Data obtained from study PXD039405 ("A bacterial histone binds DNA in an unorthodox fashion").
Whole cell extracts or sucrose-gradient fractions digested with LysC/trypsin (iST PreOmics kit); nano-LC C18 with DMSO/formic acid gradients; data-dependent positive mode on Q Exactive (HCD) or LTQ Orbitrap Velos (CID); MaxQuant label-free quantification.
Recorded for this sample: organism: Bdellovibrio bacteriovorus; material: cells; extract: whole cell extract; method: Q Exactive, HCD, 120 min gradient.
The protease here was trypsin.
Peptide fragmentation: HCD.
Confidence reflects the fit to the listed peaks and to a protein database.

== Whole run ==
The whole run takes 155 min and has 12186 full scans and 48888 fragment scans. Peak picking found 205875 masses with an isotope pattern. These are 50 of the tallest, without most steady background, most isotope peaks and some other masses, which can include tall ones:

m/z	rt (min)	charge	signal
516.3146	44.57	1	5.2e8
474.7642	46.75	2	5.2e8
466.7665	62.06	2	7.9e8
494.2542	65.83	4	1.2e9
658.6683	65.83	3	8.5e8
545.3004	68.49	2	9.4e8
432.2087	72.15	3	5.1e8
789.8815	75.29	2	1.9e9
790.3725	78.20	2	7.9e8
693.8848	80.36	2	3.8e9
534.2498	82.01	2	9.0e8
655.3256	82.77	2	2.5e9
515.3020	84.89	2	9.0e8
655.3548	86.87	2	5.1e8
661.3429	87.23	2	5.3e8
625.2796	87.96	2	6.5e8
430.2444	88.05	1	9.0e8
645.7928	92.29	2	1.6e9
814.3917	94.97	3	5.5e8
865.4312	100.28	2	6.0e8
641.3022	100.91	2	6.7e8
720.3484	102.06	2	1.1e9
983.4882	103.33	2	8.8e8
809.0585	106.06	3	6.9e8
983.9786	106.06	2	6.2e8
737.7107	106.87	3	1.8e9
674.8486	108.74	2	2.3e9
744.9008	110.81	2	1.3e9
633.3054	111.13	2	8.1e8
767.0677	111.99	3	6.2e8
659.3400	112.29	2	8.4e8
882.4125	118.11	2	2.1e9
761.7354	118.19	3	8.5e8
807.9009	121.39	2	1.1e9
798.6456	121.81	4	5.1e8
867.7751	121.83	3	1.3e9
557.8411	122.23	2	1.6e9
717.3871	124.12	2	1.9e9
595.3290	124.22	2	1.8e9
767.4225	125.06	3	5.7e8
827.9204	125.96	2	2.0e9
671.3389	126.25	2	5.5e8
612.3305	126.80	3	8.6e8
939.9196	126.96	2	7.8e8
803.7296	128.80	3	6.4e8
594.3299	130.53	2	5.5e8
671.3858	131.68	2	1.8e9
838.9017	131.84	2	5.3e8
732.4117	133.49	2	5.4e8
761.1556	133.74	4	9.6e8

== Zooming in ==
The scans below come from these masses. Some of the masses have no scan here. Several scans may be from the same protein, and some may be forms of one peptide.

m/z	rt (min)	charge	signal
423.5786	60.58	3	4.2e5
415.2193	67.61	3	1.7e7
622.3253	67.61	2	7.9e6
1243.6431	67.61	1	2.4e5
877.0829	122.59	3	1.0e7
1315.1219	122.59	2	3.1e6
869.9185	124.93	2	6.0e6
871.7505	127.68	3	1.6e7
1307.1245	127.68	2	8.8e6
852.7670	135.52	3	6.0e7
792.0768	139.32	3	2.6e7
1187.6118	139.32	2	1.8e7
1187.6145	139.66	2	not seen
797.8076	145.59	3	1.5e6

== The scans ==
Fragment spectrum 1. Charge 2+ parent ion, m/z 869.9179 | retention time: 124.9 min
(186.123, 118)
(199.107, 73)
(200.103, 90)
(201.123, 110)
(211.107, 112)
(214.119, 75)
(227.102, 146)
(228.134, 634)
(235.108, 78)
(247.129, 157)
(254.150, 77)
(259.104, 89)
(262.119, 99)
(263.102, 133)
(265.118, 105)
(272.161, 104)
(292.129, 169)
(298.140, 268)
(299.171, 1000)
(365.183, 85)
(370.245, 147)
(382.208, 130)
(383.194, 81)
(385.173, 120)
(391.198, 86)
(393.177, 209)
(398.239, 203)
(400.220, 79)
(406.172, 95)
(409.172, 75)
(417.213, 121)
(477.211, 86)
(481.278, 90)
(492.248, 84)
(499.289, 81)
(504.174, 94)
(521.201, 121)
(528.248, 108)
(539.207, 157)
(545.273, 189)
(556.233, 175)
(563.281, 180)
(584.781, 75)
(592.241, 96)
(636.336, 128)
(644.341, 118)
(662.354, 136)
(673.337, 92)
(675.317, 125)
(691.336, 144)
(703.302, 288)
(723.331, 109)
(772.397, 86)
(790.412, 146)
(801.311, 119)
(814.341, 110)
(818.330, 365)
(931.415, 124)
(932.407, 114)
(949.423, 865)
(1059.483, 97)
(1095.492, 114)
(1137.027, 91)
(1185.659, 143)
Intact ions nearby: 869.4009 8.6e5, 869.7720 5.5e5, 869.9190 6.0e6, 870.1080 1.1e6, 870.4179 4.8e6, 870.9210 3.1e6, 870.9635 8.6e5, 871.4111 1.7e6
Fragment matches: 247.129 (y2 +DL); 723.331 (y7); 949.423 (y9 +PE); 228.134 (b2 +VQ); 299.171 (b3 +A); 398.239 (b4 +V); 499.289 (b5 +T); 662.354 (b6 +Y); 790.412 (b7 +Q); 931.415 (y9-H2O); 932.407 (y9-NH3); 1059.483 (y10-H2O); 211.107 (b2-NH3); 481.278 (b5-H2O); 644.341 (b6-H2O); 772.397 (b7-H2O); 370.245 (a4); 199.107 (internal PE-CO); 200.103 (internal QA); 201.123 (internal VT); 227.102 (internal PE); 235.108 (internal FD-CO); 254.150 (internal AVT-H2O); 259.104 (internal SGN); 262.119 (internal NF); 263.102 (internal FD); 265.118 (internal TY); 272.161 (internal AVT); 292.129 (internal YQ); 298.140 (internal PEA); 385.173 (internal PEAS); 393.177 (internal TYQ); 400.220 (internal QAVT); 406.172 (internal SGNF); 492.248 (internal VTYQ); 556.233 (internal PEASGN)
Suggested sequence: VQAVTYQPEASGNFDL [confident, 99%]

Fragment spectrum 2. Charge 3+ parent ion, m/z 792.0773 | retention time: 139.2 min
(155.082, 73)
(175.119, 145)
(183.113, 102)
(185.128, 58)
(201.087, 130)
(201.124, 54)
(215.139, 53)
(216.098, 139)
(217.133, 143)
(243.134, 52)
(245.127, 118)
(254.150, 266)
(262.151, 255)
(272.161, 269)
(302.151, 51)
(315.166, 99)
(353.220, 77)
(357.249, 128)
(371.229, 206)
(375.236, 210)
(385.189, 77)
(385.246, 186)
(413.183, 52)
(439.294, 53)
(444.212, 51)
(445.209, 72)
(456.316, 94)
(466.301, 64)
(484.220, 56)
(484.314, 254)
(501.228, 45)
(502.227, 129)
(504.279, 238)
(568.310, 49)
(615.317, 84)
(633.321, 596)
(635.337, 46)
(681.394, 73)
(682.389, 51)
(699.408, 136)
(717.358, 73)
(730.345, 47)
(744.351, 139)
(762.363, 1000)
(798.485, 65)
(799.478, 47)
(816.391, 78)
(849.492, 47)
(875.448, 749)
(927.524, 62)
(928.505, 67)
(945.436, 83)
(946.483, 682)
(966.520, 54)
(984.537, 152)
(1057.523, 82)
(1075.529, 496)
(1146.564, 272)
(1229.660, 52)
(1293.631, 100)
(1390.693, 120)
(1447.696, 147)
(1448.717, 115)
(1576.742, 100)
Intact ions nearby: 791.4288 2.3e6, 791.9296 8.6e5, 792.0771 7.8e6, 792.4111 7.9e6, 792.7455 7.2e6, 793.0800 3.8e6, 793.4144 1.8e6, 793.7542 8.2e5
Fragment matches: 175.119 (y1 +R); 262.151 (y2 +S); 375.236 (y3 +L); 504.279 (y4 +E); 633.321 (y5 +E); 762.363 (y6 +E); 875.448 (y7 +L); 946.483 (y8 +A); 1075.529 (y9 +E); 1146.564 (y10 +A); 1293.631 (y11 +F); 1390.693 (y12 +P); 1447.696 (y13 +G); 1576.742 (y14 +E); 201.124 (b2 +LS); 272.161 (b3 +A); 385.246 (b4 +L); 484.314 (b5 +V); 699.408 (b7 +SQ); 927.524 (b9 +VE); 984.537 (b10 +G); 245.127 (y2-NH3); 615.317 (y5-H2O); 744.351 (y6-H2O); 1057.523 (y9-H2O); 183.113 (b2-H2O); 254.150 (b3-H2O); 466.301 (b5-H2O); 681.394 (b7-H2O); 966.520 (b10-H2O); 357.249 (a4); 456.316 (a5); 155.082 (internal GP); 185.128 (internal AL); 201.087 (internal AE); 215.139 (internal LE-CO); 216.098 (internal SQ); 243.134 (internal LE); 302.151 (internal GPF); 315.166 (internal VSQ); 371.229 (internal SALV); 444.212 (internal SQVE); 445.209 (internal PFAE)
Suggested sequence: LSALVSQVEGPFAEALEEELSR [confident, 99%]

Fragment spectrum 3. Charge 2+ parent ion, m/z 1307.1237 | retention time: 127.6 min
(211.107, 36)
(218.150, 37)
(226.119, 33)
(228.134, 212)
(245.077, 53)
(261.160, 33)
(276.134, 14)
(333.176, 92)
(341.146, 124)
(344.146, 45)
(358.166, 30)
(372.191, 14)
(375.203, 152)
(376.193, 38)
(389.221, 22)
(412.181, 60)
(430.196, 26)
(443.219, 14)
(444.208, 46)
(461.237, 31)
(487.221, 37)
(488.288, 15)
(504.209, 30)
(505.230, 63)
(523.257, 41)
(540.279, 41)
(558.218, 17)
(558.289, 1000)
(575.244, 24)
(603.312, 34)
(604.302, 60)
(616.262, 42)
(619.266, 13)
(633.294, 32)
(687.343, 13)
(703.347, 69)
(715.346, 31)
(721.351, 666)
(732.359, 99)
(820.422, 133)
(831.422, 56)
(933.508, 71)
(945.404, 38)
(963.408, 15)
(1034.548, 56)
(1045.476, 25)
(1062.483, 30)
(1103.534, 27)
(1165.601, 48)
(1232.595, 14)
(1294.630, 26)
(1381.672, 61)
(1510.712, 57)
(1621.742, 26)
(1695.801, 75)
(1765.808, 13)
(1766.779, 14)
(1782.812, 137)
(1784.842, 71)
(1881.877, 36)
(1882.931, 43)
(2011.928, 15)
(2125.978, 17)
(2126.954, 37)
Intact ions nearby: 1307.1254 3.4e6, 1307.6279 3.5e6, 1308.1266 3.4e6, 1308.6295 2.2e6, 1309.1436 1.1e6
Fragment matches: 218.150 (y2 +AK); 333.176 (y3 +D); 461.237 (y4 +Q); 558.289 (y5 +P); 721.351 (y6 +Y); 820.422 (y7 +V); 933.508 (y8 +L); 1034.548 (y9 +T); 1165.601 (y10 +M); 1294.630 (y11 +E); 1381.672 (y12 +S); 1510.712 (y13 +E); 1695.801 (y15 +GQ); 1782.812 (y16 +S); 1881.877 (y17 +V); 2125.978 (y19 +DE); 228.134 (b2 +VQ); 375.203 (b3 +F); 488.288 (b4 +L); 603.312 (b5 +D); 732.359 (b6 +E); 831.422 (b7 +V); 1103.534 (b10 +SGQ); 1232.595 (b11 +E); 443.219 (y4-H2O); 444.208 (y4-NH3); 540.279 (y5-H2O); 703.347 (y6-H2O); 1621.742 (y14-NH3); 1765.808 (y16-NH3); 211.107 (b2-NH3); 226.119 (internal PQ); 245.077 (internal DE); 261.160 (internal FL); 276.134 (internal QF); 341.146 (internal PQD); 344.146 (internal DEV); 372.191 (internal VSGQ); 389.221 (internal QFL); 412.181 (internal PQDA); 504.209 (internal YPQD); 505.230 (internal FLDE)
Suggested sequence: VQFLDEVSGQESEMTLVYPQDAK [confident, 99%]

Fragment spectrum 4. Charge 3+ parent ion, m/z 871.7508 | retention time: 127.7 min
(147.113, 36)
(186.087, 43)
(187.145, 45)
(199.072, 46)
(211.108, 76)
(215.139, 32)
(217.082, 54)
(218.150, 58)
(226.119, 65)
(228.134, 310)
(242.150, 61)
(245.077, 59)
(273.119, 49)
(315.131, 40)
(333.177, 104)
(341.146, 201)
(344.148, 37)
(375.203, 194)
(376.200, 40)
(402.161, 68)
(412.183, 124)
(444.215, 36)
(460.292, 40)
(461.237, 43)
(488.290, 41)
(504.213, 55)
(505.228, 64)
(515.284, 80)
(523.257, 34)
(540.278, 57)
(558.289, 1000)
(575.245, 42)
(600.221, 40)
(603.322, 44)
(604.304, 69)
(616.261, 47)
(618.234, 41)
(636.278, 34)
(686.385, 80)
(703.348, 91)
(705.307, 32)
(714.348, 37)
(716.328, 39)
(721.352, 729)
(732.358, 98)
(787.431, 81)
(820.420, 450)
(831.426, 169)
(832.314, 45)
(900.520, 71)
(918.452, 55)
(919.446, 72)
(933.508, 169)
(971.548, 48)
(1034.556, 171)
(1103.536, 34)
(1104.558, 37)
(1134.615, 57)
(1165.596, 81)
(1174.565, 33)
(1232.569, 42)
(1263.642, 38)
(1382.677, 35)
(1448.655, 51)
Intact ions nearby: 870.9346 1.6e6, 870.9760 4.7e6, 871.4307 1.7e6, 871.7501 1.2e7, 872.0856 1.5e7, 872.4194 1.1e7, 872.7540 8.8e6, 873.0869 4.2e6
Same neutral mass as scan 3, in a different charge state and at about the same time. Shared peaks include scan 3's y3, y4, y5, y6, y7, y8, y9 and y10.
Fragment matches: 147.113 (y1 +K); 218.150 (y2 +A); 333.177 (y3 +D); 461.237 (y4 +Q); 558.289 (y5 +P); 721.352 (y6 +Y); 820.420 (y7 +V); 933.508 (y8 +L); 1034.556 (y9 +T); 1165.596 (y10 +M); 228.134 (b2 +VQ); 375.203 (b3 +F); 488.290 (b4 +L); 603.322 (b5 +D); 732.358 (b6 +E); 831.426 (b7 +V); 918.452 (b8 +S); 1103.536 (b10 +GQ); 1232.569 (b11 +E); 1448.655 (b13 +SE); 444.215 (y4-NH3); 540.278 (y5-H2O); 703.348 (y6-H2O); 211.108 (b2-NH3); 714.348 (b6-H2O); 460.292 (a4); 186.087 (internal GQ); 187.145 (internal TL-CO); 199.072 (internal ES-H2O); 215.139 (internal TL); 217.082 (internal ES); 226.119 (internal PQ); 245.077 (internal DE); 273.119 (internal SGQ); 315.131 (internal GQE); 341.146 (internal PQD); 344.148 (internal DEV); 402.161 (internal SGQE); 412.183 (internal PQDA); 504.213 (internal YPQD); 505.228 (internal FLDE)
Suggested sequence: VQFLDEVSGQESEMTLVYPQDAK [confident, 99%]

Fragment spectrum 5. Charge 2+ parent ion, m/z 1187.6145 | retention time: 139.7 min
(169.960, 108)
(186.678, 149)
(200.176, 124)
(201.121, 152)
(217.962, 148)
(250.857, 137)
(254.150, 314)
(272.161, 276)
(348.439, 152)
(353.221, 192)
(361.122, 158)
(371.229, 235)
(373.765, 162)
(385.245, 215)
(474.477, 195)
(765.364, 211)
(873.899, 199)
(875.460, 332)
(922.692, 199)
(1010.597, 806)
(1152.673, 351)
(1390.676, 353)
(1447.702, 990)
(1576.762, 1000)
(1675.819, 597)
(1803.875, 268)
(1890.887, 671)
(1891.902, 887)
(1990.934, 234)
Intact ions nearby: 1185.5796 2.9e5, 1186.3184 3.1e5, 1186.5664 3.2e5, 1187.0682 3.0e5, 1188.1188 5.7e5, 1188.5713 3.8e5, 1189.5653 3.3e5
The same neutral mass as scan 2, in a different charge state and at about the same time. Recurring here: that scan's b2, b3, b4, y7, y12, y13 and y14.
Fragment matches: 875.460 (y7); 1390.676 (y12); 1447.702 (y13 +G); 1576.762 (y14 +E); 1675.819 (y15 +V); 1803.875 (y16 +Q); 1890.887 (y17 +S); 201.121 (b2 +LS); 272.161 (b3 +A); 385.245 (b4 +L); 254.150 (b3-H2O); 371.229 (internal SALV); 1891.902 (y17 isotope)
Suggested sequence: LSALVSQVEGPFAEALEEELSR [probable, 90%]

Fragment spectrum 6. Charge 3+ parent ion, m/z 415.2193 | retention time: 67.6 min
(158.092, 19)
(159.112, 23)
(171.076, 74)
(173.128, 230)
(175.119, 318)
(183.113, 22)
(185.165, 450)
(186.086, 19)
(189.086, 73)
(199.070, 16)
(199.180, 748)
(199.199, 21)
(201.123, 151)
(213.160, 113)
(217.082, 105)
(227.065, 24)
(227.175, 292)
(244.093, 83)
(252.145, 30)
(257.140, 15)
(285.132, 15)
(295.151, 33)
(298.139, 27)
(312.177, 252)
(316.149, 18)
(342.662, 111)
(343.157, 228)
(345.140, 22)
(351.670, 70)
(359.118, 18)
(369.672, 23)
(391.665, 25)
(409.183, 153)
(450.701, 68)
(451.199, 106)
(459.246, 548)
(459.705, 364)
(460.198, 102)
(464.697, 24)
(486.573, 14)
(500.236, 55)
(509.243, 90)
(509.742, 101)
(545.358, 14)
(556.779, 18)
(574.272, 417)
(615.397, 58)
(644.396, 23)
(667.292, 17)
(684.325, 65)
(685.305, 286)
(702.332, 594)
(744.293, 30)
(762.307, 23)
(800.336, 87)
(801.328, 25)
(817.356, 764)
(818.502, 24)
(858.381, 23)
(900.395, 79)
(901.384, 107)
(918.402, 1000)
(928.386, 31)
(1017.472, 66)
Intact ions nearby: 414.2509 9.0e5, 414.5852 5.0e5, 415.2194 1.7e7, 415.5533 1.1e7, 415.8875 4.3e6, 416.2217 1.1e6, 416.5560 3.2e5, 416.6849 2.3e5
Fragment matches: 175.119 (y1 +R); 312.177 (y2 +H); 459.246 (y3 +F); 574.272 (y4 +D); 702.332 (y5 +Q); 351.670 (y5++); 817.356 (y6 +D); 409.183 (y6++); 918.402 (y7 +T); 459.705 (y7++); 1017.472 (y8 +V); 509.243 (y8++); 227.175 (b2 +IL); 158.092 (y1-NH3); 295.151 (y2-NH3); 684.325 (y5-H2O); 685.305 (y5-NH3); 342.662 (y5-H2O++); 343.157 (y5-NH3++); 800.336 (y6-NH3); 900.395 (y7-H2O); 901.384 (y7-NH3); 450.701 (y7-H2O++); 500.236 (y8-H2O++); 556.779 (y9-H2O++); 199.180 (a2); 173.128 (internal VT-CO); 183.113 (internal VT-H2O); 185.165 (internal LV-CO); 189.086 (internal TD-CO); 199.070 (internal TD-H2O); 201.123 (internal VT); 213.160 (internal LV); 217.082 (internal TD); 244.093 (internal DQ); 257.140 (internal FH-CO); 285.132 (internal FH); 298.139 (internal VTD-H2O); 316.149 (internal VTD); 345.140 (internal TDQ); 359.118 (internal DQD); 509.742 (y8++ isotope)
Suggested sequence: ILVTDQDFHR [confident, 99%]

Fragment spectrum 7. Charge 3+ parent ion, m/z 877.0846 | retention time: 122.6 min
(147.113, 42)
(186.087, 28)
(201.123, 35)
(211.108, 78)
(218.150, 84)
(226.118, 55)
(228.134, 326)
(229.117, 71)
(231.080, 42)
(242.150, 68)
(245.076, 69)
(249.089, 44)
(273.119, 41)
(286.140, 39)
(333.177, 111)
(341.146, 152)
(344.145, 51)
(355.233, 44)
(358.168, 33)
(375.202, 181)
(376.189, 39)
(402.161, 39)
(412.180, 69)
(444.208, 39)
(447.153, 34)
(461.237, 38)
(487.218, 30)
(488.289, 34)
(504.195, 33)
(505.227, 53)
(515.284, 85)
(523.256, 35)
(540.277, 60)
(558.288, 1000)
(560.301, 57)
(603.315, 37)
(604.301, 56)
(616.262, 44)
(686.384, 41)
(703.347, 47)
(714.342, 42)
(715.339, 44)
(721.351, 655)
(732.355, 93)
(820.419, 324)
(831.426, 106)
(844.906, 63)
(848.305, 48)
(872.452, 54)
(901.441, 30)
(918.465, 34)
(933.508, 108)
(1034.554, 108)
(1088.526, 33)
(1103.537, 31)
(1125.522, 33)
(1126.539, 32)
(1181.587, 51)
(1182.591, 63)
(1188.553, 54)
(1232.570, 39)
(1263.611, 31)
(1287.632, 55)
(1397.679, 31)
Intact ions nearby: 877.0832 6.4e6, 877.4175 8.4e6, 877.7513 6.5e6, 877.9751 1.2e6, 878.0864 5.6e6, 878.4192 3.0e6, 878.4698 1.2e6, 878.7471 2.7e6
Against scan 3, the neutral mass is about 16.00 Da heavier. Shared peaks include scan 3's y2, y3, y4, y5, y6, y7, y8 and y9. Moved by the same mass: that scan's y10 to 1181.587.
Fragment matches: 147.113 (y1 +K); 218.150 (y2 +A); 333.177 (y3 +D); 461.237 (y4 +Q); 558.288 (y5 +P); 721.351 (y6 +Y); 820.419 (y7 +V); 933.508 (y8 +L); 1034.554 (y9 +T); 1181.587 (y10 +M[+15.9949]); 228.134 (b2 +VQ); 375.202 (b3 +F); 488.289 (b4 +L); 603.315 (b5 +D); 732.355 (b6 +E); 831.426 (b7 +V); 918.465 (b8 +S); 1103.537 (b10 +GQ); 1232.570 (b11 +E); 201.123 (y2-NH3); 444.208 (y4-NH3); 540.277 (y5-H2O); 703.347 (y6-H2O); 211.108 (b2-NH3); 714.342 (b6-H2O); 186.087 (internal GQ); 226.118 (internal PQ); 229.117 (internal LD); 231.080 (internal M[+15.9949]T-H2O); 245.076 (internal DE); 249.089 (internal M[+15.9949]T); 273.119 (internal SGQ); 341.146 (internal PQD); 344.145 (internal DEV); 376.189 (internal FLD); 402.161 (internal SGQE); 412.180 (internal PQDA); 505.227 (internal FLDE); 1182.591 (y10 isotope)
Suggested sequence: VQFLDEVSGQESEM[+15.9949]TLVYPQDAK [confident, 99%]
Further peaks fit a co-eluting peptide: GALLLVSDNPM[+15.9949]IPDGVK (2+, m/z 877.97): 242.150 (b3); 355.233 (b4); 515.284 (y5); 872.452 (y8); 1188.553 (y11); 1287.632 (y12)

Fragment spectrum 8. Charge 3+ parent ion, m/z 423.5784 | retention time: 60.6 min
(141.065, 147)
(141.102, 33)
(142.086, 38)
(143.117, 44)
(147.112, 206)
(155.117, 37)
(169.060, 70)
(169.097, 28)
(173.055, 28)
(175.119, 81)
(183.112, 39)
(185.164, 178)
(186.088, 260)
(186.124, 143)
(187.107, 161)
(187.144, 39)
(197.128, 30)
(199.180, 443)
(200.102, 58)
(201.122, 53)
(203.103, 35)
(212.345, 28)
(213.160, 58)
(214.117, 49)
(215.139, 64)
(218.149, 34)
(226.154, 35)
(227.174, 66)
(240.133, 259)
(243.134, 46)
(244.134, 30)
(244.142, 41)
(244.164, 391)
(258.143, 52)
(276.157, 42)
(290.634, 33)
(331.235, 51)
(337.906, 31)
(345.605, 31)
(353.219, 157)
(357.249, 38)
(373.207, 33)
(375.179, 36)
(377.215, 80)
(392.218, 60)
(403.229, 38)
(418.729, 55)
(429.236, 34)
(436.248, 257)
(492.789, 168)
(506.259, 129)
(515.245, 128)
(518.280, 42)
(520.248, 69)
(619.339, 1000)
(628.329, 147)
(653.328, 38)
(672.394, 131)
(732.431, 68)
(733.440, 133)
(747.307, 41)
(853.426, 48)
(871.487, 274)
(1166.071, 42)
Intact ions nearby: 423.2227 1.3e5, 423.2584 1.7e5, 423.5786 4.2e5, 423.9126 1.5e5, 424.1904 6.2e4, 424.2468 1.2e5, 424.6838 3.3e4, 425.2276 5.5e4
Fragment matches: 147.112 (y1 +K); 244.164 (y2 +P); 357.249 (y3 +I); 672.394 (y5 +K[+58.0055]E); 871.487 (y7 +AQ); 436.248 (y7++); 492.789 (y8++ +I); 186.088 (b2 +AN); 392.218 (b7++); 226.154 (y2-H2O); 169.060 (b2-NH3); 429.236 (internal K[+58.0055]EI); 515.245 (internal AQK[+58.0055]E)
Suggested sequence: ANVIAQK[+58.0055]EIPK [likely, 75%]; or none of these [unlikely, 25%]

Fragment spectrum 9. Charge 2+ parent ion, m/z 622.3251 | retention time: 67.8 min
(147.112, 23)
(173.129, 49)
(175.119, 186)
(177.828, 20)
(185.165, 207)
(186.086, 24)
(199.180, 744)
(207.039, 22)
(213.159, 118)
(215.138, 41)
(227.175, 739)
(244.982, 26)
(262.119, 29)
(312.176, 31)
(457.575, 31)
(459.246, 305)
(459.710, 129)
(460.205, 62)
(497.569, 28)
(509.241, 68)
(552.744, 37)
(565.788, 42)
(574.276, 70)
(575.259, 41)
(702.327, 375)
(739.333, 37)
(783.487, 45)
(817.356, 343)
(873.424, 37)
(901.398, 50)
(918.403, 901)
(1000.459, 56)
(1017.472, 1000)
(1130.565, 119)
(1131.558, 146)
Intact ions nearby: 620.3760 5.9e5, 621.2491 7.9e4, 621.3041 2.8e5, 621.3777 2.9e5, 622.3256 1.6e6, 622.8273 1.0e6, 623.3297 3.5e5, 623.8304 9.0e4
The same neutral mass as scan 6, in a different charge state and at about the same time. Shared peaks include that scan's y3, y4, y5, y6, y7, y7++, y8 and y8++.
Fragment matches: 175.119 (y1 +R); 312.176 (y2 +H); 459.246 (y3 +F); 574.276 (y4 +D); 702.327 (y5 +Q); 817.356 (y6 +D); 918.403 (y7 +T); 459.710 (y7++); 1017.472 (y8 +V); 509.241 (y8++); 1130.565 (y9 +L); 565.788 (y9++); 227.175 (b2 +IL); 1000.459 (y8-NH3); 199.180 (a2); 185.165 (internal LV-CO); 213.159 (internal LV)
Suggested sequence: ILVTDQDFHR [confident, 99%]

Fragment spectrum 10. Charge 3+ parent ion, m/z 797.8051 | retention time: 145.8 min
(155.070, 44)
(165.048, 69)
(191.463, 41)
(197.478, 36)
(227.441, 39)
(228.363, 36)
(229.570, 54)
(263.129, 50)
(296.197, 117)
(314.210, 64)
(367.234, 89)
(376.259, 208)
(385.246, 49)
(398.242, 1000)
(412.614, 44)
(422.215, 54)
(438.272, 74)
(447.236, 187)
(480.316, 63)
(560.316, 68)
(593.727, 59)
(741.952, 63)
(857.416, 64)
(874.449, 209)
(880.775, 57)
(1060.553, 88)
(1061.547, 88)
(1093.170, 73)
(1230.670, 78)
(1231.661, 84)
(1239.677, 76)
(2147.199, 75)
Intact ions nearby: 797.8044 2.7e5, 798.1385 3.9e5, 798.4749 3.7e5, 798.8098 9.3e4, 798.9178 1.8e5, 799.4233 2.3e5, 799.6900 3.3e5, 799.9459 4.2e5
Fragment matches: 447.236 (y3 +NWK); 560.316 (y4 +I); 874.449 (y7 +GQE); 1060.553 (y9 +SV); 1230.670 (y11 +GL); 314.210 (b3 +LSI); 857.416 (y7-NH3); 296.197 (b3-H2O); 480.316 (b5-H2O); 367.234 (internal PVGI); 385.246 (internal SILA); 438.272 (internal PVGIA)
Suggested sequence: LSILAPVGIALLGLSVGQEINWK [probable, 90%]

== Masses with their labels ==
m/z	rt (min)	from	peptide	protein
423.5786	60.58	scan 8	ANVIAQK[+58.0055]EIPK (uncertain)	rnk, if the peptide is right
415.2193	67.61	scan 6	ILVTDQDFHR	rnk
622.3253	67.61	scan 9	ILVTDQDFHR	rnk
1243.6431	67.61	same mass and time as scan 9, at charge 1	ILVTDQDFHR	rnk
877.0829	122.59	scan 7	VQFLDEVSGQESEM[+15.9949]TLVYPQDAK	rnk
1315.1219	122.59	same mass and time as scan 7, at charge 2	VQFLDEVSGQESEM[+15.9949]TLVYPQDAK	rnk
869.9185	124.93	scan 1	VQAVTYQPEASGNFDL	rnk
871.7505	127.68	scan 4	VQFLDEVSGQESEMTLVYPQDAK	rnk
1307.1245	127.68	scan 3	VQFLDEVSGQESEMTLVYPQDAK	rnk
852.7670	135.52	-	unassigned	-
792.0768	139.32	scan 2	LSALVSQVEGPFAEALEEELSR	rnk
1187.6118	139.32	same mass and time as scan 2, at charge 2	LSALVSQVEGPFAEALEEELSR	rnk
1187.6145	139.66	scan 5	LSALVSQVEGPFAEALEEELSR	rnk
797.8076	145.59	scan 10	LSILAPVGIALLGLSVGQEINWK	rnk

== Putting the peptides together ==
- Scans 1, 2, 3, 4, 5, 6, 7, 9 and 10: 5 peptides of Regulator of nucleoside diphosphate kinase (rnk, Q6MQZ8). These scans cover residues 11-42, 62-84, 90-112 and 123-138 of its 138 residues. Scan 8 may belong here too.